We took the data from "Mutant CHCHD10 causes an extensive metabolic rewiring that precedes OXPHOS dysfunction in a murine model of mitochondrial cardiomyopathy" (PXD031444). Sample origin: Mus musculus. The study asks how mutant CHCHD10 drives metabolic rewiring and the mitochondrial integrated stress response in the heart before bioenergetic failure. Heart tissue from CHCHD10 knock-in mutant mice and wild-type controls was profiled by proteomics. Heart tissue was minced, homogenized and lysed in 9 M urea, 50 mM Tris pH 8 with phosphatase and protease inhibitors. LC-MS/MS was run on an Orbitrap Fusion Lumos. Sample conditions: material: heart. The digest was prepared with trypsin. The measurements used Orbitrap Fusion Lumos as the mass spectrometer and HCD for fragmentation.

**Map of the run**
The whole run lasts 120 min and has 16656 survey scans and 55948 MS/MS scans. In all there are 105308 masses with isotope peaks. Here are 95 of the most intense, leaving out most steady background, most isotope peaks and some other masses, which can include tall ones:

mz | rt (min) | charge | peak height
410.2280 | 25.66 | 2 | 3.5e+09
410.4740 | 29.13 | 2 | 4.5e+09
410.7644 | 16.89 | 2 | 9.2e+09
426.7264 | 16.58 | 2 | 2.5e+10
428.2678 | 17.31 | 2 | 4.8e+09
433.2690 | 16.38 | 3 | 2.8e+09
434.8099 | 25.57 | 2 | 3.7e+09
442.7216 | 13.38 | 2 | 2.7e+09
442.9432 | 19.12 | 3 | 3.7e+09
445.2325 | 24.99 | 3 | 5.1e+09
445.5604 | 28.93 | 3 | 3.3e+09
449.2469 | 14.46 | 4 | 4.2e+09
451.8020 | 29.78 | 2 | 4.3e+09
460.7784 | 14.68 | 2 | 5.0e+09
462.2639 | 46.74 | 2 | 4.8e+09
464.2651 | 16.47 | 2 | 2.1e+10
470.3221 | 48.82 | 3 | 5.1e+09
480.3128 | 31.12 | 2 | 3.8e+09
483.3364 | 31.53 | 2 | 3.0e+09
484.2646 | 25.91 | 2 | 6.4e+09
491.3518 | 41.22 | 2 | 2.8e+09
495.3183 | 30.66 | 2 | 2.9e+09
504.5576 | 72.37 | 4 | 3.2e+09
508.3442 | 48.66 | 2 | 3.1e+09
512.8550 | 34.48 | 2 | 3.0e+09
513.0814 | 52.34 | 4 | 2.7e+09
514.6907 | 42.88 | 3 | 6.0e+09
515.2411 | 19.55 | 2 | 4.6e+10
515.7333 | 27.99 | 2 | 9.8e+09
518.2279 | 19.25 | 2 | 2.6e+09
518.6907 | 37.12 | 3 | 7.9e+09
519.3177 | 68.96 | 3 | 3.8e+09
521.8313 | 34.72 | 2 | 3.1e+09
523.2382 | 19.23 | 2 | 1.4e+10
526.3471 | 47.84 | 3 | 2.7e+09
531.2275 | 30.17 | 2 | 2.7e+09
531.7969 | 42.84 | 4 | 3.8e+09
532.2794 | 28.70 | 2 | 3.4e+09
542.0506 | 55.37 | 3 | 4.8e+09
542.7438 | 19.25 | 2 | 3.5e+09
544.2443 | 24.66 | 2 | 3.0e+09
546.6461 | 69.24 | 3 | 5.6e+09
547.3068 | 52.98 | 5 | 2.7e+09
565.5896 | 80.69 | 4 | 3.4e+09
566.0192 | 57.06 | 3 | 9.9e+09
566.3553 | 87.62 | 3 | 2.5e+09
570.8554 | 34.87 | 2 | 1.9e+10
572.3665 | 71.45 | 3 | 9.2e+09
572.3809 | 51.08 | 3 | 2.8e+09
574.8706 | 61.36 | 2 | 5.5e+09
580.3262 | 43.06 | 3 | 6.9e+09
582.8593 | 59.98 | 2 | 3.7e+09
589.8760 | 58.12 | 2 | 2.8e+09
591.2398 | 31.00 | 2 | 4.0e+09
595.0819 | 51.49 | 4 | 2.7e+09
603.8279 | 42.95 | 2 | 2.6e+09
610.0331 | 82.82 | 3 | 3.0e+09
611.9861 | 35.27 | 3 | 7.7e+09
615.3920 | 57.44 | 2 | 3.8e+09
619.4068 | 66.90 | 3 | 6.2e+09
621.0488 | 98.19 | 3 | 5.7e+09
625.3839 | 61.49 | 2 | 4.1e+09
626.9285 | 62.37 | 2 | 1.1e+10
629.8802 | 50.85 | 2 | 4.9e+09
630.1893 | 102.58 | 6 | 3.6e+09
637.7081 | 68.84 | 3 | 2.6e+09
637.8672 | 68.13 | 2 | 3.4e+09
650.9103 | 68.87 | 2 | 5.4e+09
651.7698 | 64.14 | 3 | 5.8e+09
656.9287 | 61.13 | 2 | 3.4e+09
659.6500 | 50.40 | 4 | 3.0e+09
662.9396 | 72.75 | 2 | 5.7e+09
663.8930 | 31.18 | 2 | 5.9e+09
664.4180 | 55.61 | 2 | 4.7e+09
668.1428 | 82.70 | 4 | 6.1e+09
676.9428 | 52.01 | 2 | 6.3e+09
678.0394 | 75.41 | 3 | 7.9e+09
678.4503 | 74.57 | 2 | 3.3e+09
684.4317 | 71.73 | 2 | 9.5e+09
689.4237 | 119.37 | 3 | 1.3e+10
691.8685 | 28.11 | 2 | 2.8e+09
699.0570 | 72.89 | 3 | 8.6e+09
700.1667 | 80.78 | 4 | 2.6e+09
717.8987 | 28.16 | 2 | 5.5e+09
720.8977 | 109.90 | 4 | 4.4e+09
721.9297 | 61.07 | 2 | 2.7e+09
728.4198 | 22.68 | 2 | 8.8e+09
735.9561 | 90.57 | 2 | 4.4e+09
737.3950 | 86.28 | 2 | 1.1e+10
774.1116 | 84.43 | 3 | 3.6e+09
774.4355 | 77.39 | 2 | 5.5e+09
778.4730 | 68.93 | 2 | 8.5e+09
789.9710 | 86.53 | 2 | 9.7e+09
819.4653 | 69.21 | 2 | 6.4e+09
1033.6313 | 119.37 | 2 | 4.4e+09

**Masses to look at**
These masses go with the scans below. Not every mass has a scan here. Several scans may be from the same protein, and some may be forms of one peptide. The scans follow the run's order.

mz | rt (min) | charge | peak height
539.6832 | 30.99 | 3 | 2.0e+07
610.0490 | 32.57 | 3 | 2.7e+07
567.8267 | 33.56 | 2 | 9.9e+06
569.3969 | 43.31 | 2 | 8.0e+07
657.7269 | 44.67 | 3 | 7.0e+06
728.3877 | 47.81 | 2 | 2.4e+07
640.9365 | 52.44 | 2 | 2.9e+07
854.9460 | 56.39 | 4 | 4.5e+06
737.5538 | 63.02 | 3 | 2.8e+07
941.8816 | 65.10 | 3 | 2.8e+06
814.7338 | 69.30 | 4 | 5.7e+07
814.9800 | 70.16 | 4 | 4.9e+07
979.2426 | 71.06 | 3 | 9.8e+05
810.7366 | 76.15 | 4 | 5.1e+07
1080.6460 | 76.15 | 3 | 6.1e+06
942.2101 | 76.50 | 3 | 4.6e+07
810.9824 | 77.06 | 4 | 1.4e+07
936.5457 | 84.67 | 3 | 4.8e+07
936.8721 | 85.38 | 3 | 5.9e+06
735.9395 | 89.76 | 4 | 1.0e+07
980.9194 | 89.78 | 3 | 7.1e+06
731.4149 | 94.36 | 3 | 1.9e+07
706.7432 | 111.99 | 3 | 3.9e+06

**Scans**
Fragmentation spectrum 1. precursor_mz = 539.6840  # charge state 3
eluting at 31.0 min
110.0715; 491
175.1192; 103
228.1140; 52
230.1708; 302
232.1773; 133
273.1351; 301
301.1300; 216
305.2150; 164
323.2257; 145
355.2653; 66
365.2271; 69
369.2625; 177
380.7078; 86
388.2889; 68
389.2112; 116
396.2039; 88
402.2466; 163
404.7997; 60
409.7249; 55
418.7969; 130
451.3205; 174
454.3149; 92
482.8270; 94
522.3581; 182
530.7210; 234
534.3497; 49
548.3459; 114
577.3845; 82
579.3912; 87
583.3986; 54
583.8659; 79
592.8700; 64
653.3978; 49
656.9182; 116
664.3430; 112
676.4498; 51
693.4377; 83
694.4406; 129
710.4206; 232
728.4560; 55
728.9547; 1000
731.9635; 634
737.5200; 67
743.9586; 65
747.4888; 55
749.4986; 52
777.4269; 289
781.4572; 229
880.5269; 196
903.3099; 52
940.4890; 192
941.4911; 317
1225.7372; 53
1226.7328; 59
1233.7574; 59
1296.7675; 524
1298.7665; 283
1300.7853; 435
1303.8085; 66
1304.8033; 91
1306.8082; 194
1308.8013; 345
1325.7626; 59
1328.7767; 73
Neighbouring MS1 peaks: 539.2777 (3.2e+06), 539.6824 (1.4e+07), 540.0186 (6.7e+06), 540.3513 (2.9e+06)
Marked peaks:
* 451.3205 = y1 +K(+304.21)
* 522.3581 = y2 +A
* 653.3978 = y3 +M
* 710.4206 = y4 +G
* 781.4572 = y5 +A
* 880.5269 = y6 +V
* 737.5200 = b1 +(+304.21)-K(+304.21)
* 369.2625 = b1 2+
* 418.7969 = b2 2+ +V
* 454.3149 = b3 2+ +A
* 482.8270 = b4 2+ +G
* 548.3459 = b5 2+ +M
* 583.8659 = b6 2+ +A
* 305.2150 = intact tag
Best hit: (+304.21)-K(+304.21)VAGMAK(+304.21)
Match probability: 99%
Other contenders: nothing close

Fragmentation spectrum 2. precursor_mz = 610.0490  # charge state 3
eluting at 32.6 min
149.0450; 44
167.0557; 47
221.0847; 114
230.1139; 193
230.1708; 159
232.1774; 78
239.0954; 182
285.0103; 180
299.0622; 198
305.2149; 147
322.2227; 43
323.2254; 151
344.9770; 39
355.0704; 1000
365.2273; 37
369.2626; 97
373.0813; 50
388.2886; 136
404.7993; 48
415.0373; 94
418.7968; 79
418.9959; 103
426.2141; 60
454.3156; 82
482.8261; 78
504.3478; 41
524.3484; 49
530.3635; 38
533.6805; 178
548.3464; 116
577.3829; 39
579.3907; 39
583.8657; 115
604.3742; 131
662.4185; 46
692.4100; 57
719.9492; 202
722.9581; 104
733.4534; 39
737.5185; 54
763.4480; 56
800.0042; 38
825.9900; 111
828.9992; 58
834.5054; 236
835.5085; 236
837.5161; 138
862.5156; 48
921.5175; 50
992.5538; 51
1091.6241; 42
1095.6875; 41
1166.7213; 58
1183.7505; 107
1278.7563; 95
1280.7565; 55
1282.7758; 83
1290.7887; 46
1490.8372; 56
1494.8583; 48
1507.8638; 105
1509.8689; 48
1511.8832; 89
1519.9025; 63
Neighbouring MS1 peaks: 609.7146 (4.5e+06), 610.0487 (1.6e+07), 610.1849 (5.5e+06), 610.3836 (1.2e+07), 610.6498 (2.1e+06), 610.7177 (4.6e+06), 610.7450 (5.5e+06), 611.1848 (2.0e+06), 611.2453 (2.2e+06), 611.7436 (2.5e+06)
Compared with scan 1, this peptide measures about 211.09 Da heavier. Shared peaks include that scan's b1, b1 2+, b2 2+, b3 2+, b4 2+, b5 2+ and b6 2+. Moved by the same mass: scan 1's y1 to 662.4185 (y3 here), y2 to 733.4534 (y4 here), y4 to 921.5175 (y6 here), y5 to 992.5538 (y7 here), y6 to 1091.6241 (y8 here).
Marked peaks:
* 230.1139 = y2 +PN
* 662.4185 = y3 +K(+304.21)
* 733.4534 = y4 +A
* 921.5175 = y6 +GM
* 992.5538 = y7 +A
* 1091.6241 = y8 +V
* 737.5185 = b1 +(+304.21)-K(+304.21)
* 369.2626 = b1 2+
* 418.7968 = b2 2+ +V
* 454.3156 = b3 2+ +A
* 482.8261 = b4 2+ +G
* 1095.6875 = b5 +M
* 548.3464 = b5 2+
* 1166.7213 = b6 +A
* 583.8657 = b6 2+
* 604.3742 = p-NH3 3+
* 305.2149 = intact tag
Best hit: (+304.21)-K(+304.21)VAGMAK(+304.21)PN
Match probability: 99%
Other contenders: nothing close

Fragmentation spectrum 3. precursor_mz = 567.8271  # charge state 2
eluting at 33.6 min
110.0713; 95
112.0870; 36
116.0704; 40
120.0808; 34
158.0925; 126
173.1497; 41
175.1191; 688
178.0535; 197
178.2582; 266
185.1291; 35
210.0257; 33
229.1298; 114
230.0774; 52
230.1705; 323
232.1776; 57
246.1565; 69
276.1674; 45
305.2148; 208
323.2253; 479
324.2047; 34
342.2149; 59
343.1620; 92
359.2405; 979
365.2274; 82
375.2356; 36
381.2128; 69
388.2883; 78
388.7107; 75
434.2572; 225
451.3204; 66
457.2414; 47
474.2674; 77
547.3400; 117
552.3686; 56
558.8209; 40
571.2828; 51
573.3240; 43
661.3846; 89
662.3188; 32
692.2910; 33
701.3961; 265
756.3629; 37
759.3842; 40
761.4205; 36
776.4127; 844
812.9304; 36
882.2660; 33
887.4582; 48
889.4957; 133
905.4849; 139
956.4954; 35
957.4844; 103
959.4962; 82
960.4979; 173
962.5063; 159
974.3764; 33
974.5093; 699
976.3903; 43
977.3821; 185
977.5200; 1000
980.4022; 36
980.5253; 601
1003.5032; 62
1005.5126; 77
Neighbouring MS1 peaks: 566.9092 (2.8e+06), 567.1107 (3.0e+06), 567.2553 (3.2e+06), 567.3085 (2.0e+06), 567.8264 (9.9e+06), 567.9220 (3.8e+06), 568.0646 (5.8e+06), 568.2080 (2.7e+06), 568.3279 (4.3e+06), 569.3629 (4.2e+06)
Marked peaks:
* 175.1191 = y1 +R
* 246.1565 = y2 +A
* 359.2405 = y3 +L
* 474.2674 = y4 +D
* 701.3961 = y6 +LN
* 434.2572 = b1 +(+304.21)-E
* 547.3400 = b2 +L
* 661.3846 = b3 +N
* 776.4127 = b4 +D
* 889.4957 = b5 +L
* 158.0925 = y1-NH3
* 229.1298 = y2-NH3
* 342.2149 = y3-NH3
* 457.2414 = y4-NH3
* 571.2828 = y5-NH3
* 759.3842 = b4-NH3
* 558.8209 = p-H2O 2+
* 343.1620 = int. LND
* 112.0870 = imm. R-NH3
* 305.2148 = intact tag
Best hit: (+304.21)-ELNDLAR
Match probability: 99%
Other contenders: nothing close

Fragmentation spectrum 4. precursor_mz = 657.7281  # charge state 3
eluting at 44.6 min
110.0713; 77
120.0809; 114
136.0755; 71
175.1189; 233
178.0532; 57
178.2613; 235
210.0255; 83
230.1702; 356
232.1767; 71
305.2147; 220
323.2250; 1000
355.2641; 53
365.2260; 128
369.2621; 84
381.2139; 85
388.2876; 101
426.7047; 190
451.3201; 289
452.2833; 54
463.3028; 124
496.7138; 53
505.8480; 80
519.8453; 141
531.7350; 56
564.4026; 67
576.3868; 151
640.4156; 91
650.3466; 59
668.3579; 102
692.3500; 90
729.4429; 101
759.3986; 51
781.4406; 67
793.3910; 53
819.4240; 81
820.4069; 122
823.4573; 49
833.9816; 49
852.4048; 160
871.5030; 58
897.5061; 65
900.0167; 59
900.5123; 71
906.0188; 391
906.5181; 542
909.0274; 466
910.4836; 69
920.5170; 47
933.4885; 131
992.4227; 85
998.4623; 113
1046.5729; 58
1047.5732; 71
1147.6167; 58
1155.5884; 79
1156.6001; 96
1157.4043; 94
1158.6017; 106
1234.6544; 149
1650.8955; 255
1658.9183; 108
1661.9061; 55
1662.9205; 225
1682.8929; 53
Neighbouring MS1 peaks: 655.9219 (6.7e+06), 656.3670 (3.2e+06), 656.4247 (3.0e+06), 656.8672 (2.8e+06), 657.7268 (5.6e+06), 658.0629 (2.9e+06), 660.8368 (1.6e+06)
Marked peaks:
* 175.1189 = y1 +R
* 692.3500 = y5
* 820.4069 = y6 +Q
* 933.4885 = y7 +L
* 1046.5729 = y8 +I
* 1147.6167 = y9 +T
* 1234.6544 = y10 +S
* 369.2621 = b1 2+ +(+304.21)-K(+304.21)
* 463.3028 = b3 2+ +ST
* 519.8453 = b4 2+ +I
* 576.3868 = b5 2+ +L
* 640.4156 = b6 2+ +Q
* 120.0809 = imm. F
* 305.2147 = intact tag
* 1047.5732 = y8 isotope
Best hit: (+304.21)-K(+304.21)STILQQQFNR
Match probability: 99%
Other contenders: nothing close

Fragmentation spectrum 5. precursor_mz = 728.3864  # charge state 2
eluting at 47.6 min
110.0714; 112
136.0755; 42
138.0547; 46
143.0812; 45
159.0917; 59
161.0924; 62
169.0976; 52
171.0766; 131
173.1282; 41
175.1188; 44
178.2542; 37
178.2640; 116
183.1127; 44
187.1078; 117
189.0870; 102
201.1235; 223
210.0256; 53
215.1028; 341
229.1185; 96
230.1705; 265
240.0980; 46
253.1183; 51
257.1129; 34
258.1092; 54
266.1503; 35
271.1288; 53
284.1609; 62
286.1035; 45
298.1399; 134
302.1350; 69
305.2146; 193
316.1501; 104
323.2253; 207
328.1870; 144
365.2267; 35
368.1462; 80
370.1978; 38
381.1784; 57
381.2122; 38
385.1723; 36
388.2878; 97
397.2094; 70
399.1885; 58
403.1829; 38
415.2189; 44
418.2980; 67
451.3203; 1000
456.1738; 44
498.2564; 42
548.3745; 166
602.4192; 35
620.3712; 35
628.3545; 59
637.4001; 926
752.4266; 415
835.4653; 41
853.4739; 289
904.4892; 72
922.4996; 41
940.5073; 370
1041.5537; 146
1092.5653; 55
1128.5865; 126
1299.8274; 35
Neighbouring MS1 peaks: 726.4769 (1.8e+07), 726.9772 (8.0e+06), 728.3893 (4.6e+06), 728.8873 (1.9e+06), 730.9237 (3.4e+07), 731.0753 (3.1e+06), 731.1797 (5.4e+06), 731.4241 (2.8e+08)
Marked peaks:
* 451.3203 = y1 +K(+304.21)
* 637.4001 = y2 +W
* 752.4266 = y3 +D
* 853.4739 = y4 +T
* 940.5073 = y5 +S
* 1041.5537 = y6 +T
* 1128.5865 = y7 +S
* 215.1028 = b2 +VD
* 328.1870 = b3 +L
* 415.2189 = b4 +S
* 620.3712 = y2-NH3
* 835.4653 = y4-H2O
* 922.4996 = y5-H2O
* 397.2094 = b4-H2O
* 498.2564 = b5-H2O
* 187.1078 = a2
* 161.0924 = int. ST-CO
* 171.0766 = int. ST-H2O
* 173.1282 = int. LS-CO
* 183.1127 = int. LS-H2O
* 189.0870 = int. ST
* 201.1235 = int. LS
* 229.1185 = int. DL
* 298.1399 = int. DLS-H2O
* 316.1501 = int. DLS
* 159.0917 = imm. W
* 305.2146 = intact tag
Best hit: VDLSTSTDWK(+304.21)
Match probability: 99%
Other contenders: nothing close

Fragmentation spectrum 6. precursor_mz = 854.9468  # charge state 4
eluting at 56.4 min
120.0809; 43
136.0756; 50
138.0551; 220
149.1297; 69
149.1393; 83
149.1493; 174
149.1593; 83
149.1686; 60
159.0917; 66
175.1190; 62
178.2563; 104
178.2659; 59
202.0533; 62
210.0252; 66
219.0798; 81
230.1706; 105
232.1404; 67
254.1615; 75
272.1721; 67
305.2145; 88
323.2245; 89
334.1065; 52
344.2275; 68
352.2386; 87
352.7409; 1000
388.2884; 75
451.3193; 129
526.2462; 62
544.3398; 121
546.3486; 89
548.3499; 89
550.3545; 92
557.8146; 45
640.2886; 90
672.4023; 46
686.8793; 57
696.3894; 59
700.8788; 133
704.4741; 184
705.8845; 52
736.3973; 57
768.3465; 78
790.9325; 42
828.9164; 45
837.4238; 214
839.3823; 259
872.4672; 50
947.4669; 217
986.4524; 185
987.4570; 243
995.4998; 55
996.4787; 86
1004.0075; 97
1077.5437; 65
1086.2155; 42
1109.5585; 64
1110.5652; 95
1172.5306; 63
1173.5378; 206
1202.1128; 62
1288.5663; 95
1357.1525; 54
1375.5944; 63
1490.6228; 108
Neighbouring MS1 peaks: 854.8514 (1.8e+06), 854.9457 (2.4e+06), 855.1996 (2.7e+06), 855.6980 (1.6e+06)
Marked peaks:
* 451.3193 = y1 +K(+304.21)
* 704.4741 = y3 +PR
* 352.7409 = y3 2+
* 705.8845 = y9 2+
* 790.9325 = y11 2+ +GL
* 872.4672 = y12 2+ +Y
* 557.8146 = b7 2+
* 700.8788 = b10 2+ +TGQ
* 736.3973 = b11 2+ +A
* 837.4238 = b13 2+ +SD
* 947.4669 = b15 2+ +YG
* 1004.0075 = b16 2+ +L
* 1077.5437 = b17 2+ +F
* 1357.1525 = b22 2+
* 344.2275 = y3-NH3 2+
* 672.4023 = b3-NH3
* 828.9164 = b13-NH3 2+
* 995.4998 = b16-NH3 2+
* 120.0809 = imm. F
* 136.0756 = imm. Y
* 305.2145 = intact tag
Best hit: (+304.21)-ERVPEAQTGQASDYGLFLSDEDPRK(+304.21)
Match probability: 90%
Other contenders: nothing close

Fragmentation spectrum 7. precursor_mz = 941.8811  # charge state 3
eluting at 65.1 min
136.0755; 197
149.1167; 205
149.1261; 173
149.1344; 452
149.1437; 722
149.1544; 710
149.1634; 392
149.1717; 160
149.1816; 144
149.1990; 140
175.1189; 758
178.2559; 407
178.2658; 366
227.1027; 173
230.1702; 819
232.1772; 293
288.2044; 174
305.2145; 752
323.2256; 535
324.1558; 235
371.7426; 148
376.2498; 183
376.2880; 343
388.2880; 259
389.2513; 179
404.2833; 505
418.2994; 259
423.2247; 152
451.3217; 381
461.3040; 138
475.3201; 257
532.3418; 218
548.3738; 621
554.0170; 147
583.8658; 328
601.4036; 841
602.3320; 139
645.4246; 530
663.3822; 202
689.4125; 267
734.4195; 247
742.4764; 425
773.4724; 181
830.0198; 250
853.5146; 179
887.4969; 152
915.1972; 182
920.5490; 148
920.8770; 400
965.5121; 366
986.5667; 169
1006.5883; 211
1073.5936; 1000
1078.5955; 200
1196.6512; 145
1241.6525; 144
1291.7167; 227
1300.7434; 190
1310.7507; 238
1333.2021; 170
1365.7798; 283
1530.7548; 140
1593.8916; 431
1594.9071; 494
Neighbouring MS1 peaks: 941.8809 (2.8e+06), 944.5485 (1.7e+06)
Marked peaks:
* 175.1189 = y1 +R
* 288.2044 = y2 +I
* 389.2513 = y3 +T
* 601.4036 = y5 +LV
* 887.4969 = y8 +NGD
* 986.5667 = y9 +V
* 1073.5936 = y10 +S
* 404.2833 = b1 +(+304.21)-V
* 475.3201 = b2 +A
* 532.3418 = b3 +G
* 663.3822 = b4 +M
* 734.4195 = b5 +A
* 583.8658 = b6 2+ +K(+304.21)
* 689.4125 = b8 2+ +PN
* 1593.8916 = y15-CH4SO
* 376.2880 = a1
* 305.2145 = intact tag
* 1594.9071 = y15-CH4SO isotope
Best hit: (+304.21)-VAGMAK(+304.21)PNM(+15.99)IISVNGDLVTIR
Match probability: 90%
Other contenders: nothing close

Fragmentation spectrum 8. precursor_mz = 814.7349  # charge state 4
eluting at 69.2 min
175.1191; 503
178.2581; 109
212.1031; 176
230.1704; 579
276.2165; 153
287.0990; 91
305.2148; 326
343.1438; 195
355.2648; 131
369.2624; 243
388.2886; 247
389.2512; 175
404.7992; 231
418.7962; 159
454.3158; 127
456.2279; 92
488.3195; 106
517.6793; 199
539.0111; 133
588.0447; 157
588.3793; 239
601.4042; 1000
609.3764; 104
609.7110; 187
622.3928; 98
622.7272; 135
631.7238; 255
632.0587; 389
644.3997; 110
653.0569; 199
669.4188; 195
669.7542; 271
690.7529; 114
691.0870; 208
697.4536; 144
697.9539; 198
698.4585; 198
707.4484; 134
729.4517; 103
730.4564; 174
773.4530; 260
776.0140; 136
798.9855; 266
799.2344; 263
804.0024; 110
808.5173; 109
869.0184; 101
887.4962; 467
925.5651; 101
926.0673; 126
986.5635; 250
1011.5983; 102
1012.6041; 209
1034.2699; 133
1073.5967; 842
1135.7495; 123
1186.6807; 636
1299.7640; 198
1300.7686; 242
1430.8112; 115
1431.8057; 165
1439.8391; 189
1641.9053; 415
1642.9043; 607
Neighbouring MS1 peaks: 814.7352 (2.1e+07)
Compared with scan 7, the neutral mass is about 432.29 Da heavier. Recurring here: scan 7's y1, y3, y5, y8, y9 and y10.
Marked peaks:
* 175.1191 = y1 +R
* 389.2512 = y3 +TI
* 488.3195 = y4 +V
* 601.4042 = y5 +L
* 773.4530 = y7 +GD
* 887.4962 = y8 +N
* 986.5635 = y9 +V
* 1073.5967 = y10 +S
* 1186.6807 = y11 +I
* 1299.7640 = y12 +I
* 1430.8112 = y13 +M
* 1641.9053 = y15 +PN
* 369.2624 = b1 2+ +(+304.21)-K(+304.21)
* 418.7962 = b2 2+ +V
* 454.3158 = b3 2+ +A
* 539.0111 = b7 3+
* 609.3764 = b9 3+ +PN
* 653.0569 = b10 3+ +M
* 690.7529 = b11 3+ +I
* 212.1031 = int. PN
* 287.0990 = int. NGD
* 343.1438 = int. PNM
* 456.2279 = int. PNMI
* 305.2148 = intact tag
* 609.7110 = b9 3+ isotope
* 691.0870 = b11 3+ isotope
* 1300.7686 = y12 isotope
* 1431.8057 = y13 isotope
* 1642.9043 = y15 isotope
Best hit: (+304.21)-K(+304.21)VAGM(+15.99)AK(+304.21)PNMIISVNGDLVTIR
Match probability: 99%
Other contenders: nothing close

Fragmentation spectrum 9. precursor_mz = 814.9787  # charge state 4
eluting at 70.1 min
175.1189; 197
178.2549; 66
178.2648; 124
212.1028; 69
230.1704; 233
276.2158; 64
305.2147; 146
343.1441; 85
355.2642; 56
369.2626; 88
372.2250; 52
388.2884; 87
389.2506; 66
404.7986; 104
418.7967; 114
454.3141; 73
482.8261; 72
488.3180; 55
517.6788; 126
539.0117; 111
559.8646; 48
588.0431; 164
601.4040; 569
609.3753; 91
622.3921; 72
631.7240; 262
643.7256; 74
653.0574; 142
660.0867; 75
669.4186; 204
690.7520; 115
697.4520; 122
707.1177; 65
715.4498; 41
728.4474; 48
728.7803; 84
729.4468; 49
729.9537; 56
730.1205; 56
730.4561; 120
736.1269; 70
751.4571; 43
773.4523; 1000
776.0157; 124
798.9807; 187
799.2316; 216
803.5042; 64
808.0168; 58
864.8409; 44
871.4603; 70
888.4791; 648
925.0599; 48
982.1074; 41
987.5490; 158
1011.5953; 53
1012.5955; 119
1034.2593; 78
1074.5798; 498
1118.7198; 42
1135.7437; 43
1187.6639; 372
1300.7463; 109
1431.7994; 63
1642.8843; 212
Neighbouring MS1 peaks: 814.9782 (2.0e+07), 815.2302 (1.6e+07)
Against scan 8, the neutral mass is about 0.98 Da heavier. Shared peaks include scan 8's b9 3+, b10 3+, b11 3+, y1, y3, y4, y5 and y7. Shifted by that mass: scan 8's y8 to 888.4791, y9 to 987.5490, y10 to 1074.5798, y11 to 1187.6639, y12 to 1300.7463.
Marked peaks:
* 175.1189 = y1 +R
* 389.2506 = y3 +TI
* 488.3180 = y4 +V
* 601.4040 = y5 +L
* 773.4523 = y7 +GD
* 888.4791 = y8 +N(+0.98)
* 987.5490 = y9 +V
* 1074.5798 = y10 +S
* 1187.6639 = y11 +I
* 1300.7463 = y12 +I
* 1431.7994 = y13 +M
* 1642.8843 = y15 +PN
* 369.2626 = b1 2+ +(+304.21)-K(+304.21)
* 418.7967 = b2 2+ +V
* 454.3141 = b3 2+ +A
* 482.8261 = b4 2+ +G
* 808.0168 = b7 2+ +M(+15.99)AK(+304.21)
* 539.0117 = b7 3+
* 609.3753 = b9 3+ +PN
* 653.0574 = b10 3+ +M
* 690.7520 = b11 3+ +I
* 728.4474 = b12 3+ +I
* 372.2250 = y3-NH3
* 871.4603 = y8-NH3
* 1118.7198 = b6-CH4SO
* 798.9807 = p-CH4SO 4+
* 212.1028 = int. PN
* 343.1441 = int. PNM
* 305.2147 = intact tag
* 728.7803 = b12 3+ isotope
* 799.2316 = p-CH4SO 4+ isotope
Best hit: (+304.21)-K(+304.21)VAGM(+15.99)AK(+304.21)PNMIISVN(+0.98)GDLVTIR
Match probability: 99%
Other contenders: nothing close

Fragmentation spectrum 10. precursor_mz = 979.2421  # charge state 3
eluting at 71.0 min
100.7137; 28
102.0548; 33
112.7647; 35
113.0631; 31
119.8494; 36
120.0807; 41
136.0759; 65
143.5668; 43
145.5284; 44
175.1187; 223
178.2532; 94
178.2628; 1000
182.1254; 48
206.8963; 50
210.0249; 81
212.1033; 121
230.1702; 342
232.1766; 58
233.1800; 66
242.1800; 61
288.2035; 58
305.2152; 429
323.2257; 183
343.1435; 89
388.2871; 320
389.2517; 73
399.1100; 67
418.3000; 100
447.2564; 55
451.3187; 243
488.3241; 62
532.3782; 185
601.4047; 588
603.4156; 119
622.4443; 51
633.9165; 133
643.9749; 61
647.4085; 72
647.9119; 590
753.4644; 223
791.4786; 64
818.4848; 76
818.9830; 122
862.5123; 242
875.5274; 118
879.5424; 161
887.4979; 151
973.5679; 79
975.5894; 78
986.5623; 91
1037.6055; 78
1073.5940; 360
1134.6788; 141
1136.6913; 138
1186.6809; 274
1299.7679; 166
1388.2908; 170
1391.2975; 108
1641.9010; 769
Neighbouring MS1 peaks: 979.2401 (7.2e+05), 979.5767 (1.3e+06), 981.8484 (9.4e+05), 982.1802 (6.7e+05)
Compared with scan 8, this peptide measures about 320.21 Da lighter. Shared peaks include that scan's y4, y5, y8, y9, y10, y11, y12 and y15.
Marked peaks:
* 175.1187 = y1 +R
* 288.2035 = y2 +I
* 389.2517 = y3 +T
* 488.3241 = y4 +V
* 601.4047 = y5 +L
* 887.4979 = y8 +NGD
* 986.5623 = y9 +V
* 1073.5940 = y10 +S
* 1186.6809 = y11 +I
* 1299.7679 = y12 +I
* 1641.9010 = y15 +PNM
* 1037.6055 = y16 2+ +K(+304.21)
* 532.3782 = b2 +(+304.21)-KV
* 603.4156 = b3 +A
* 791.4786 = b5 +GM
* 862.5123 = b6 +A
* 647.9119 = b7 2+ +K(+304.21)
* 753.4644 = b9 2+ +PN
* 818.9830 = b10 2+ +M
* 875.5274 = b11 2+ +I
* 975.5894 = b13 2+ +IS
* 973.5679 = p-NH3 3+
* 212.1033 = int. PN
* 343.1435 = int. PNM
* 305.2152 = intact tag
Best hit: (+304.21)-KVAGMAK(+304.21)PNMIISVNGDLVTIR
Match probability: 75%
Other contenders: K(+304.21)VAGMAK(+304.21)PNMIISVNGDLVTIR - 20%

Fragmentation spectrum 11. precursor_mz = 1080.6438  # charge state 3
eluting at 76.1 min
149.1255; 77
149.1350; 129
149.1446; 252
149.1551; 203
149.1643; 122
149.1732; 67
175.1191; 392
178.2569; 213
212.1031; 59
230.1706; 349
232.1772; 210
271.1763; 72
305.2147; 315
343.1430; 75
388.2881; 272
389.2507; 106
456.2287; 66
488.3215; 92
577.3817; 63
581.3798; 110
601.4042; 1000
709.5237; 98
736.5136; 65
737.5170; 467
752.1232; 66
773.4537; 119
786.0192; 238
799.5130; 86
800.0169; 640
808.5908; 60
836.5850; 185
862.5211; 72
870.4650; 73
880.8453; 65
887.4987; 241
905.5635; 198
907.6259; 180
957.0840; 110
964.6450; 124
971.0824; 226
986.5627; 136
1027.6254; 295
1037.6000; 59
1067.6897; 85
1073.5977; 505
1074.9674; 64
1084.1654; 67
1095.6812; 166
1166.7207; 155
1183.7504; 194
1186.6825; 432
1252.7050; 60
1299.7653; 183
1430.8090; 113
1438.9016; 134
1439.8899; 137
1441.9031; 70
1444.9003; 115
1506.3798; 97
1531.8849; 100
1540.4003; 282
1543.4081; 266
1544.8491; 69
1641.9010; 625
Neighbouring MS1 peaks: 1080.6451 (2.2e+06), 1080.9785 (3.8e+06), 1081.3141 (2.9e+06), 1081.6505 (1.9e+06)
Against scan 8, this peptide measures about 16.00 Da lighter. Shared peaks include scan 8's y7, y8, y9, y10, y11, y12, y13 and y15.
Marked peaks:
* 175.1191 = y1 +R
* 389.2507 = y3 +TI
* 488.3215 = y4 +V
* 601.4042 = y5 +L
* 773.4537 = y7 +GD
* 887.4987 = y8 +N
* 986.5627 = y9 +V
* 1073.5977 = y10 +S
* 1186.6825 = y11 +I
* 1299.7653 = y12 +I
* 1430.8090 = y13 +M
* 1544.8491 = y14 +N
* 1641.9010 = y15 +P
* 1037.6000 = y16 2+ +K(+304.21)
* 737.5170 = b1 +(+304.21)-K(+304.21)
* 836.5850 = b2 +V
* 907.6259 = b3 +A
* 964.6450 = b4 +G
* 1095.6812 = b5 +M
* 1166.7207 = b6 +A
* 800.0169 = b7 2+ +K(+304.21)
* 905.5635 = b9 2+ +PN
* 971.0824 = b10 2+ +M
* 1027.6254 = b11 2+ +I
* 1084.1654 = b12 2+ +I
* 271.1763 = y2-NH3
* 870.4650 = y8-NH3
* 709.5237 = a1
* 808.5908 = a2
* 1067.6897 = a5
* 1074.9674 = p-NH3 3+
* 212.1031 = int. PN
* 343.1430 = int. PNM
* 456.2287 = int. PNMI
* 305.2147 = intact tag
Best hit: (+304.21)-K(+304.21)VAGMAK(+304.21)PNMIISVNGDLVTIR
Match probability: 99%
Other contenders: nothing close

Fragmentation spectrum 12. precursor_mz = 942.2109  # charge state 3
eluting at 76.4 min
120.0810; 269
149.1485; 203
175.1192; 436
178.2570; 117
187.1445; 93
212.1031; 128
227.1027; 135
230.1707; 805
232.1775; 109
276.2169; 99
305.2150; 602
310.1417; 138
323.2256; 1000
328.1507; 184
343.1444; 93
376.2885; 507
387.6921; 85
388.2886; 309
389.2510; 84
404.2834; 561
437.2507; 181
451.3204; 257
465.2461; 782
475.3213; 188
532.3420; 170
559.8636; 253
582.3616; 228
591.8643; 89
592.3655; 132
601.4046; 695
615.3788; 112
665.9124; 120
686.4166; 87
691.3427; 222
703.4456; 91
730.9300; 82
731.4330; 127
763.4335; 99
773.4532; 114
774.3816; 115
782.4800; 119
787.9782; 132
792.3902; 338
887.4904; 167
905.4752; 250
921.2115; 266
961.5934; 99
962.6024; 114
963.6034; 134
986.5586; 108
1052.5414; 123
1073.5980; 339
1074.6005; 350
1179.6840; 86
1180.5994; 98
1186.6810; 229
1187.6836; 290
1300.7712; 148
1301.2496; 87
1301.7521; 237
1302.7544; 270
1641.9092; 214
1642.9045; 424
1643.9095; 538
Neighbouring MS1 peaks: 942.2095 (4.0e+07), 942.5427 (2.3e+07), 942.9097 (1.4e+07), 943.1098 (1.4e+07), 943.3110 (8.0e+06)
Marked peaks:
* 175.1192 = y1 +R
* 389.2510 = y3 +TI
* 601.4046 = y5 +LV
* 773.4532 = y7 +GD
* 887.4904 = y8 +N
* 986.5586 = y9 +V
* 1073.5980 = y10 +S
* 1186.6810 = y11 +I
* 1641.9092 = y15
* 404.2834 = b1 +(+304.21)-V
* 475.3213 = b2 +A
* 532.3420 = b3 +G
* 591.8643 = b6 2+ +M(+15.99)AK(+304.21)
* 615.3788 = b4-CH4SO
* 686.4166 = b5-CH4SO
* 376.2885 = a1
* 343.1444 = int. PNM
* 305.2150 = intact tag
* 592.3655 = b6 2+ isotope
* 1074.6005 = y10 isotope
* 1187.6836 = y11 isotope
* 1642.9045 = y15 isotope
* 1643.9095 = y15 2nd isotope
Best hit: (+304.21)-VAGM(+15.99)AK(+304.21)PNMIISVNGDLVTIR selected as M+1
Match probability: 85%
Other contenders: none of these - 15%

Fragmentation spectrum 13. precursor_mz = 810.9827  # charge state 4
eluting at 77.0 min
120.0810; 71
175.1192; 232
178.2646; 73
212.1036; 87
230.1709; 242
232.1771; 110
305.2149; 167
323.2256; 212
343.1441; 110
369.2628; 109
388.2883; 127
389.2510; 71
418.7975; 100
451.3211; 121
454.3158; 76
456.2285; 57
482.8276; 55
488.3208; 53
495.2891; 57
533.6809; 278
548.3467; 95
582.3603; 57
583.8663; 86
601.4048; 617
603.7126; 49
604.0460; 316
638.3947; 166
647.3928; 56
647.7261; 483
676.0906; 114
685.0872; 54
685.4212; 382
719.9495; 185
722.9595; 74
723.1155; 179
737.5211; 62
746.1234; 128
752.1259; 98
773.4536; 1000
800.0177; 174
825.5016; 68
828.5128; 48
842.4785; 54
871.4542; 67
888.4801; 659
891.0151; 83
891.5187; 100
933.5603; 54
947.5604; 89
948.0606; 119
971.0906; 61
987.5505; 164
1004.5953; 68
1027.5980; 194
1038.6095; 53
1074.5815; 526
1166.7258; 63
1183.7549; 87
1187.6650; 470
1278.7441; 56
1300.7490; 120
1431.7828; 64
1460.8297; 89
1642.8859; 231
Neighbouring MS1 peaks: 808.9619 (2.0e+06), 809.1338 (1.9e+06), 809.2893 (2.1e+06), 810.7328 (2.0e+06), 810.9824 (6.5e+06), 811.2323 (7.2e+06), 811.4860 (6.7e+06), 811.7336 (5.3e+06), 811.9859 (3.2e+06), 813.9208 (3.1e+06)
Against scan 11, the neutral mass is about 0.99 Da heavier. Recurring here: that scan's b6, b7 2+, b10 2+, y1, y3, y4, y5 and y7. Moved by the same mass: scan 11's y8 to 888.4801, y9 to 987.5505, y10 to 1074.5815, y11 to 1187.6650, y12 to 1300.7490.
Marked peaks:
* 175.1192 = y1 +R
* 389.2510 = y3 +TI
* 488.3208 = y4 +V
* 601.4048 = y5 +L
* 773.4536 = y7 +GD
* 888.4801 = y8 +N(+0.98)
* 987.5505 = y9 +V
* 1074.5815 = y10 +S
* 1187.6650 = y11 +I
* 1300.7490 = y12 +I
* 1431.7828 = y13 +M
* 1642.8859 = y15 +PN
* 737.5211 = b1 +(+304.21)-K(+304.21)
* 369.2628 = b1 2+
* 418.7975 = b2 2+ +V
* 454.3158 = b3 2+ +A
* 482.8276 = b4 2+ +G
* 548.3467 = b5 2+ +M
* 1166.7258 = b6 +A
* 583.8663 = b6 2+
* 800.0177 = b7 2+ +K(+304.21)
* 533.6809 = b7 3+
* 604.0460 = b9 3+ +PN
* 971.0906 = b10 2+ +M
* 647.7261 = b10 3+
* 685.4212 = b11 3+ +I
* 723.1155 = b12 3+ +I
* 752.1259 = b13 3+ +S
* 871.4542 = y8-NH3
* 212.1036 = int. PN
* 343.1441 = int. PNM
* 456.2285 = int. PNMI
* 305.2149 = intact tag
Best hit: (+304.21)-K(+304.21)VAGMAK(+304.21)PNMIISVN(+0.98)GDLVTIR
Match probability: 99%
Other contenders: nothing close

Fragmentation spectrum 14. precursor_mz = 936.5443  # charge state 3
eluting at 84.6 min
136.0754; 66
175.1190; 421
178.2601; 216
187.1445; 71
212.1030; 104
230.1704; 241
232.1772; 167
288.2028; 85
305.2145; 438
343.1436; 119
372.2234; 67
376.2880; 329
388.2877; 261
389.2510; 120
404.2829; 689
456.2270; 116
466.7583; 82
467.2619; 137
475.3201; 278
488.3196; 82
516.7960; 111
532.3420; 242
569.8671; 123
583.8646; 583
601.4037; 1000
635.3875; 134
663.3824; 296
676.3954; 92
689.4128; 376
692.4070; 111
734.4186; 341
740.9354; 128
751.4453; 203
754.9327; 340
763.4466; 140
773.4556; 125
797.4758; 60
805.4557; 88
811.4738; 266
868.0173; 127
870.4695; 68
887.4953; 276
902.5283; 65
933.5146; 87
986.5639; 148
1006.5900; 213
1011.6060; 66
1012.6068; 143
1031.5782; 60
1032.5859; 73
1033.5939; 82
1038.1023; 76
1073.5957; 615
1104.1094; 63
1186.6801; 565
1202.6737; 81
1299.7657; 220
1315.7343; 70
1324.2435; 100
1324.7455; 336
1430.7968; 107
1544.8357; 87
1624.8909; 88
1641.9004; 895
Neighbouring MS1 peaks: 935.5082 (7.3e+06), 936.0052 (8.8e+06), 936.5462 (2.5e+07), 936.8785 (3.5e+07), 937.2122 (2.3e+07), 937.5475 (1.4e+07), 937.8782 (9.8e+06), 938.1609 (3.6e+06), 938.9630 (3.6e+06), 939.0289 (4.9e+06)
Relative to scan 7, this peptide measures about 16.01 Da lighter. The peaks in common include scan 7's b8 2+, y1, y2, y3, y5, y8, y9 and y10.
Marked peaks:
* 175.1190 = y1 +R
* 288.2028 = y2 +I
* 389.2510 = y3 +T
* 488.3196 = y4 +V
* 601.4037 = y5 +L
* 773.4556 = y7 +GD
* 887.4953 = y8 +N
* 986.5639 = y9 +V
* 1073.5957 = y10 +S
* 1186.6801 = y11 +I
* 1299.7657 = y12 +I
* 1430.7968 = y13 +M
* 1544.8357 = y14 +N
* 1641.9004 = y15 +P
* 1202.6737 = y20 2+
* 404.2829 = b1 +(+304.21)-V
* 475.3201 = b2 +A
* 532.3420 = b3 +G
* 663.3824 = b4 +M
* 734.4186 = b5 +A
* 583.8646 = b6 2+ +K(+304.21)
* 689.4128 = b8 2+ +PN
* 754.9327 = b9 2+ +M
* 811.4738 = b10 2+ +I
* 868.0173 = b11 2+ +I
* 1104.1094 = b16 2+
* 372.2234 = y3-NH3
* 870.4695 = y8-NH3
* 902.5283 = b12-H2O 2+
* 376.2880 = a1
* 635.3875 = a4
* 212.1030 = int. PN
* 343.1436 = int. PNM
* 456.2270 = int. PNMI
* 692.4070 = int. GMAK(+304.21)
* 305.2145 = intact tag
Best hit: (+304.21)-VAGMAK(+304.21)PNMIISVNGDLVTIR
Match probability: 99%
Other contenders: nothing close

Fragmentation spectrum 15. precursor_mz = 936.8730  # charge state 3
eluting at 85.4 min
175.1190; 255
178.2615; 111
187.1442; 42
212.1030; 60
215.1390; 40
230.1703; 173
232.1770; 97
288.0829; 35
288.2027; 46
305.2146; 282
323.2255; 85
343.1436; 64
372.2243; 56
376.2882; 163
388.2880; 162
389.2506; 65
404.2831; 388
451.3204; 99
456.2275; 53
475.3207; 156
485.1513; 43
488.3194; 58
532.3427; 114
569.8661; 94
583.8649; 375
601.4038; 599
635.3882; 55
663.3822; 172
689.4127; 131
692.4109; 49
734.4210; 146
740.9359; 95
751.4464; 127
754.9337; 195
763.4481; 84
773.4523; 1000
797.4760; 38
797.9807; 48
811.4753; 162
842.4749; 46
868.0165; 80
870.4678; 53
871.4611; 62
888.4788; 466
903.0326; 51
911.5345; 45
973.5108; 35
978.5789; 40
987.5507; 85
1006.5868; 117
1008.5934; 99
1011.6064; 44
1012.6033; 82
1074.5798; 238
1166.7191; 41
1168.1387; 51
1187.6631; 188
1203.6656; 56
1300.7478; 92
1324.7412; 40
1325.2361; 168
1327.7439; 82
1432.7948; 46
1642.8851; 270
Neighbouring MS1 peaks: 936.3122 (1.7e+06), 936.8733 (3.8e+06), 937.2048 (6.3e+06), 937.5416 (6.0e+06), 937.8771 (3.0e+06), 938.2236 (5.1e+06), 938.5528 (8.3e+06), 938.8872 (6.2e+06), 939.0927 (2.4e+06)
Compared with scan 14, the neutral mass is about 0.99 Da heavier. The peaks in common include scan 14's b10 2+, b11 2+, y1, y2, y3, y4, y5 and y7. Shifted by that mass: scan 14's y8 to 888.4788, y9 to 987.5507, y10 to 1074.5798, y11 to 1187.6631, y12 to 1300.7478.
Marked peaks:
* 175.1190 = y1 +R
* 288.2027 = y2 +I
* 389.2506 = y3 +T
* 488.3194 = y4 +V
* 601.4038 = y5 +L
* 773.4523 = y7 +GD
* 888.4788 = y8 +N(+0.98)
* 987.5507 = y9 +V
* 1074.5798 = y10 +S
* 1187.6631 = y11 +I
* 1300.7478 = y12 +I
* 1642.8851 = y15 +PNM
* 404.2831 = b1 +(+304.21)-V
* 475.3207 = b2 +A
* 532.3427 = b3 +G
* 663.3822 = b4 +M
* 734.4210 = b5 +A
* 1166.7191 = b6 +K(+304.21)
* 583.8649 = b6 2+
* 689.4127 = b8 2+ +PN
* 754.9337 = b9 2+ +M
* 811.4753 = b10 2+ +I
* 868.0165 = b11 2+ +I
* 911.5345 = b12 2+ +S
* 372.2243 = y3-NH3
* 870.4678 = y8-H2O
* 871.4611 = y8-NH3
* 376.2882 = a1
* 635.3882 = a4
* 187.1442 = int. TI-CO
* 212.1030 = int. PN
* 215.1390 = int. TI
* 288.0829 = int. N(+0.98)GD
* 343.1436 = int. PNM
* 456.2275 = int. PNMI
* 692.4109 = int. GMAK(+304.21)
* 305.2146 = intact tag
Best hit: (+304.21)-VAGMAK(+304.21)PNMIISVN(+0.98)GDLVTIR
Match probability: 99%
Other contenders: nothing close

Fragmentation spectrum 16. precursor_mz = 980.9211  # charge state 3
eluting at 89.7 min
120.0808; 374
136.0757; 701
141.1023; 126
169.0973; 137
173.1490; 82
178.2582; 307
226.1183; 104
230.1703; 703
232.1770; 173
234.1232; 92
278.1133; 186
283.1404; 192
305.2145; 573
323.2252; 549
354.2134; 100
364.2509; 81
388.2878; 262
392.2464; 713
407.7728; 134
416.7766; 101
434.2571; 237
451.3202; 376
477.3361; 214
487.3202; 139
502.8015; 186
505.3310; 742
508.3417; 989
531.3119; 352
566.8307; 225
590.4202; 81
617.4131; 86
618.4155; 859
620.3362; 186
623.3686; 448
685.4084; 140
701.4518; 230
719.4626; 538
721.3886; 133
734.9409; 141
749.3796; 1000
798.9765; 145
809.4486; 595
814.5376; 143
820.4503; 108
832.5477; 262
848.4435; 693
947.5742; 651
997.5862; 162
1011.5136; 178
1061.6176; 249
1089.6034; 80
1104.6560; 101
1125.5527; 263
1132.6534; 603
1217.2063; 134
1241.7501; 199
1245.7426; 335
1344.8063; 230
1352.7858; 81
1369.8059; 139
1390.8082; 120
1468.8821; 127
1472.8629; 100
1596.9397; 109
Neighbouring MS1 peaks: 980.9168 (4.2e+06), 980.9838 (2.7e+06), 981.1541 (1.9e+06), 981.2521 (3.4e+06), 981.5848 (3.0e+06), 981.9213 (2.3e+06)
Marked peaks:
* 451.3202 = y1 +K(+304.21)
* 508.3417 = y2 +G
* 623.3686 = y3 +D
* 809.4486 = y4 +W
* 1241.7501 = y5 +K(+304.21)
* 1369.8059 = y6 +Q
* 685.4084 = y6 2+
* 1468.8821 = y7 +V
* 734.9409 = y7 2+
* 1596.9397 = y8 +Q
* 798.9765 = y8 2+
* 997.5862 = y13 2+
* 392.2464 = b1 +(+304.21)-S
* 505.3310 = b2 +I
* 618.4155 = b3 +I
* 719.4626 = b4 +T
* 832.5477 = b5 +L
* 947.5742 = b6 +D
* 1061.6176 = b8 +GG
* 1132.6534 = b9 +A
* 1245.7426 = b10 +L
* 1344.8063 = b11 +V
* 1472.8629 = b12 +Q
* 1217.2063 = b17 2+
* 1352.7858 = y6-NH3
* 487.3202 = b2-H2O
* 701.4518 = b4-H2O
* 814.5376 = b5-H2O
* 364.2509 = a1
* 477.3361 = a2
* 590.4202 = a3
* 1104.6560 = a9
* 305.2145 = intact tag
Best hit: (+304.21)-SIITLDGGALVQVQK(+304.21)WDGK(+304.21)
Match probability: 99%
Other contenders: nothing close

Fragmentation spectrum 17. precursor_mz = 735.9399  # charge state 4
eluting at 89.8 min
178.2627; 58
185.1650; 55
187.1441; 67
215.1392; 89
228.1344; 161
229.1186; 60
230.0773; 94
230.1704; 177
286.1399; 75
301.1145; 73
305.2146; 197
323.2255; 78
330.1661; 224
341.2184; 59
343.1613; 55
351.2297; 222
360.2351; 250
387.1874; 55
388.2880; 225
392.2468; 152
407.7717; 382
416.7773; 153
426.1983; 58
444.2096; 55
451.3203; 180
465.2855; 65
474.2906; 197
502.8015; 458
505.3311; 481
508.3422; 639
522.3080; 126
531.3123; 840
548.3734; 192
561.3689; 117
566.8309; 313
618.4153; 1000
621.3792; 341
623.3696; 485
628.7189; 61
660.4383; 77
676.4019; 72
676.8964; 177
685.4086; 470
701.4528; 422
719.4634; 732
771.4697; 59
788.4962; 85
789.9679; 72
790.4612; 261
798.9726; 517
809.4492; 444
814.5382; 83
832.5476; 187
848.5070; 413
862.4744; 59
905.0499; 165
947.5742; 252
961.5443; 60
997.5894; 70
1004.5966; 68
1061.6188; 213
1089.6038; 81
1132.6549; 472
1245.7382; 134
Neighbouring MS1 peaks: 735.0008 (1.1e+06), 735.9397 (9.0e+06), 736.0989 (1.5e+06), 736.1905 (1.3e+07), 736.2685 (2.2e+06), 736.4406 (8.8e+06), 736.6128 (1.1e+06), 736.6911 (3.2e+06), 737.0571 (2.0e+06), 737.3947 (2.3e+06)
Same neutral mass as scan 16, in a different charge state and at about the same time. Shared peaks include scan 16's b10, y1, y2, y3, y4, y6 2+, y8 2+ and y13 2+.
Marked peaks:
* 451.3203 = y1 +K(+304.21)
* 508.3422 = y2 +G
* 623.3696 = y3 +D
* 809.4492 = y4 +W
* 621.3792 = y5 2+ +K(+304.21)
* 685.4086 = y6 2+ +Q
* 798.9726 = y8 2+ +QV
* 848.5070 = y9 2+ +V
* 905.0499 = y10 2+ +L
* 997.5894 = y13 2+ +GGA
* 392.2468 = b1 +(+304.21)-S
* 505.3311 = b2 +I
* 618.4153 = b3 +I
* 719.4634 = b4 +T
* 832.5476 = b5 +L
* 947.5742 = b6 +D
* 1004.5966 = b7 +G
* 1061.6188 = b8 +G
* 1132.6549 = b9 +A
* 1245.7382 = b10 +L
* 676.4019 = y6-H2O 2+
* 676.8964 = y6-NH3 2+
* 789.9679 = y8-H2O 2+
* 790.4612 = y8-NH3 2+
* 701.4528 = b4-H2O
* 814.5382 = b5-H2O
* 187.1441 = int. IT-CO
* 215.1392 = int. IT
* 228.1344 = int. VQ
* 229.1186 = int. LD
* 230.0773 = int. DGG
* 286.1399 = int. LDG
* 301.1145 = int. DGGA
* 330.1661 = int. TLD
* 341.2184 = int. LVQ
* 343.1613 = int. LDGG
* 387.1874 = int. TLDG
* 561.3689 = int. QK(+304.21)
* 660.4383 = int. VQK(+304.21)
* 788.4962 = int. QVQK(+304.21)
* 862.4744 = int. QK(+304.21)WD
* 305.2146 = intact tag
Best hit: (+304.21)-SIITLDGGALVQVQK(+304.21)WDGK(+304.21)
Match probability: 99%
Other contenders: nothing close

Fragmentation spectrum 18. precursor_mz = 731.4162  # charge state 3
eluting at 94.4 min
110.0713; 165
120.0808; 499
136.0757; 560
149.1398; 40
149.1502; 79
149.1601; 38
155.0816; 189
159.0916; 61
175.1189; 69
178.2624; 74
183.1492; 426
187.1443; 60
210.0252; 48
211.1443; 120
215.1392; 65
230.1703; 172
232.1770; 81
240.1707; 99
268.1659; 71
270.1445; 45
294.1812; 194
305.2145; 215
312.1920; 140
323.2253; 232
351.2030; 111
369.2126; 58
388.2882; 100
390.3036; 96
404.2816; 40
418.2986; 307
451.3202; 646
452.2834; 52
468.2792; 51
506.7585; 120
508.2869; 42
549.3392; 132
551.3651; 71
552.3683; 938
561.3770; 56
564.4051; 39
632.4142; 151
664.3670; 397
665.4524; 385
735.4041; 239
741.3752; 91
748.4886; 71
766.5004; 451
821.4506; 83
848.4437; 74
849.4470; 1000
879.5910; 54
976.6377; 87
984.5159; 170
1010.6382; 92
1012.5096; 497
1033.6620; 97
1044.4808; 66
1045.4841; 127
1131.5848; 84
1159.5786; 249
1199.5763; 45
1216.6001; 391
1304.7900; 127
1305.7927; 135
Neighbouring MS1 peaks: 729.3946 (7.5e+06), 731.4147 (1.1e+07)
Marked peaks:
* 451.3202 = y1 +K(+304.21)
* 552.3683 = y2 +T
* 665.4524 = y3 +L
* 766.5004 = y4 +T
* 879.5910 = y5 +I
* 976.6377 = y6 +P
* 1033.6620 = y7 +G
* 418.2986 = b1 +(+304.21)-I
* 549.3392 = b2 +M
* 664.3670 = b3 +D
* 735.4041 = b4 +A
* 849.4470 = b5 +N
* 1012.5096 = b6 +Y
* 1159.5786 = b7 +F
* 1216.6001 = b8 +G
* 748.4886 = y4-H2O
* 1199.5763 = b8-NH3
* 390.3036 = a1
* 821.4506 = a5
* 984.5159 = a6
* 1131.5848 = a7
* 155.0816 = int. GP
* 183.1492 = int. PI-CO
* 187.1443 = int. IT-CO
* 211.1443 = int. PI
* 215.1392 = int. IT
* 268.1659 = int. GPI
* 294.1812 = int. PIT-H2O
* 312.1920 = int. PIT
* 369.2126 = int. GPIT
* 120.0808 = imm. F
* 136.0757 = imm. Y
* 305.2145 = intact tag
Best hit: (+304.21)-IMDANYFGPITLTK(+304.21)
Match probability: 99%
Other contenders: nothing close

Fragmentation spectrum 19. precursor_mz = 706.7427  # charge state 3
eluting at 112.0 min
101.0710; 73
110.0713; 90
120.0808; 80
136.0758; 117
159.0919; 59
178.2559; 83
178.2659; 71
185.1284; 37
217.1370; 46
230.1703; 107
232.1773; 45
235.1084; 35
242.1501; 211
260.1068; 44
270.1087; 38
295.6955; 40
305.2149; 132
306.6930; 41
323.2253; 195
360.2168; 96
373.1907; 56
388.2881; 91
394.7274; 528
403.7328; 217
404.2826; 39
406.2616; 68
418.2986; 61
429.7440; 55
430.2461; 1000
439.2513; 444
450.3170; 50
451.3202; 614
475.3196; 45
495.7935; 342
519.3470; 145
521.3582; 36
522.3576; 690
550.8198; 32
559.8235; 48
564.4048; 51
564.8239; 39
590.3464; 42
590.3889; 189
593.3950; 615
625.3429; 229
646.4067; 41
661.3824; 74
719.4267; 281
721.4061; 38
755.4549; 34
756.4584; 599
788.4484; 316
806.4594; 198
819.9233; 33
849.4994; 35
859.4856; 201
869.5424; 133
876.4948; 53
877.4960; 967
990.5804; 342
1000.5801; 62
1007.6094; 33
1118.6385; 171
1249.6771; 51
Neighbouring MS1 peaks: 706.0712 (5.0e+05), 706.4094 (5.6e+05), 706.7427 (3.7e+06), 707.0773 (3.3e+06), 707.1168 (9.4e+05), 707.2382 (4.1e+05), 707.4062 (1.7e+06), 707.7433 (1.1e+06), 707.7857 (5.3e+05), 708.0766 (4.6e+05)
Marked peaks:
* 451.3202 = y1 +K(+304.21)
* 522.3576 = y2 +A
* 593.3950 = y3 +A
* 756.4584 = y4 +Y
* 869.5424 = y5 +L
* 1000.5801 = y6 +M
* 564.8239 = y7 2+ +Q
* 406.2616 = b1 +(+304.21)-T
* 519.3470 = b2 +L
* 590.3889 = b3 +A
* 719.4267 = b4 +E
* 806.4594 = b5 +S
* 877.4960 = b6 +A
* 990.5804 = b7 +L
* 1118.6385 = b8 +Q
* 1249.6771 = b9 +M
* 788.4484 = b5-H2O
* 859.4856 = b6-H2O
* 849.4994 = a6
* 185.1284 = int. LA
* 235.1084 = int. YA
* 242.1501 = int. LQ
* 260.1068 = int. QM
* 373.1907 = int. LQM
* 101.0710 = imm. Q
* 136.0758 = imm. Y
* 305.2149 = intact tag
Best hit: (+304.21)-TLAESALQMLYAAK(+304.21)
Match probability: 99%
Other contenders: nothing close

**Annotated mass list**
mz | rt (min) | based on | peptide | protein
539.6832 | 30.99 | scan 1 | (+304.21)-K(+304.21)VAGMAK(+304.21) | Fabp4
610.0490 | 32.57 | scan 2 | (+304.21)-K(+304.21)VAGMAK(+304.21)PN | Fabp4
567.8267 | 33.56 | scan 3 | (+304.21)-ELNDLAR | Ube2d2
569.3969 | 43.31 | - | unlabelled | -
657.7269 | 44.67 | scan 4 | (+304.21)-K(+304.21)STILQQQFNR | a variant or close relative of Tln2
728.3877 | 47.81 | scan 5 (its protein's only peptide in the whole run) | VDLSTSTDWK(+304.21) | Macrod1 (rests on one peptide)
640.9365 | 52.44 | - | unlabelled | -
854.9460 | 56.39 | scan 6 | (+304.21)-ERVPEAQTGQASDYGLFLSDEDPRK(+304.21) | Tln2
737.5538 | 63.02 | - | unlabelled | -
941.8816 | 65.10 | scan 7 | (+304.21)-VAGMAK(+304.21)PNM(+15.99)IISVNGDLVTIR | Fabp4
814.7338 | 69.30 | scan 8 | (+304.21)-K(+304.21)VAGM(+15.99)AK(+304.21)PNMIISVNGDLVTIR | Fabp4
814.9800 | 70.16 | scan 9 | (+304.21)-K(+304.21)VAGM(+15.99)AK(+304.21)PNMIISVN(+0.98)GDLVTIR | Fabp4
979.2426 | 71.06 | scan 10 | (+304.21)-KVAGMAK(+304.21)PNMIISVNGDLVTIR (site uncertain) | Fabp4
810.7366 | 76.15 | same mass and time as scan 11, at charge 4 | (+304.21)-K(+304.21)VAGMAK(+304.21)PNMIISVNGDLVTIR | Fabp4
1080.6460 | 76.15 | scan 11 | (+304.21)-K(+304.21)VAGMAK(+304.21)PNMIISVNGDLVTIR | Fabp4
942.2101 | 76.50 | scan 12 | (+304.21)-VAGM(+15.99)AK(+304.21)PNMIISVNGDLVTIR selected as M+1 | Fabp4
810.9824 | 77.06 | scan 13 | (+304.21)-K(+304.21)VAGMAK(+304.21)PNMIISVN(+0.98)GDLVTIR | Fabp4
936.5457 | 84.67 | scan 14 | (+304.21)-VAGMAK(+304.21)PNMIISVNGDLVTIR | Fabp4
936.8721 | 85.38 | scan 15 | (+304.21)-VAGMAK(+304.21)PNMIISVN(+0.98)GDLVTIR | Fabp4
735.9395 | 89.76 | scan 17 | (+304.21)-SIITLDGGALVQVQK(+304.21)WDGK(+304.21) | Fabp4
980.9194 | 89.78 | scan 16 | (+304.21)-SIITLDGGALVQVQK(+304.21)WDGK(+304.21) | Fabp4
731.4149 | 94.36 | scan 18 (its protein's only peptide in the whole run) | (+304.21)-IMDANYFGPITLTK(+304.21) | Dhrs7c (rests on one peptide)
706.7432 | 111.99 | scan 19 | (+304.21)-TLAESALQMLYAAK(+304.21) | Tln2

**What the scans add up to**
- Scans 1, 2, 7, 8, 9, 10, 11, 12, 13, 14, 15, 16 and 17: 5 peptides of Fatty acid-binding protein, adipocyte (Fabp4, P04117). These scans cover residues 32-53 and 83-101 of its 132 residues.
- Scans 4, 6 and 19: 3 peptides of Talin-2 (Tln2, Q71LX4) or of its close relatives.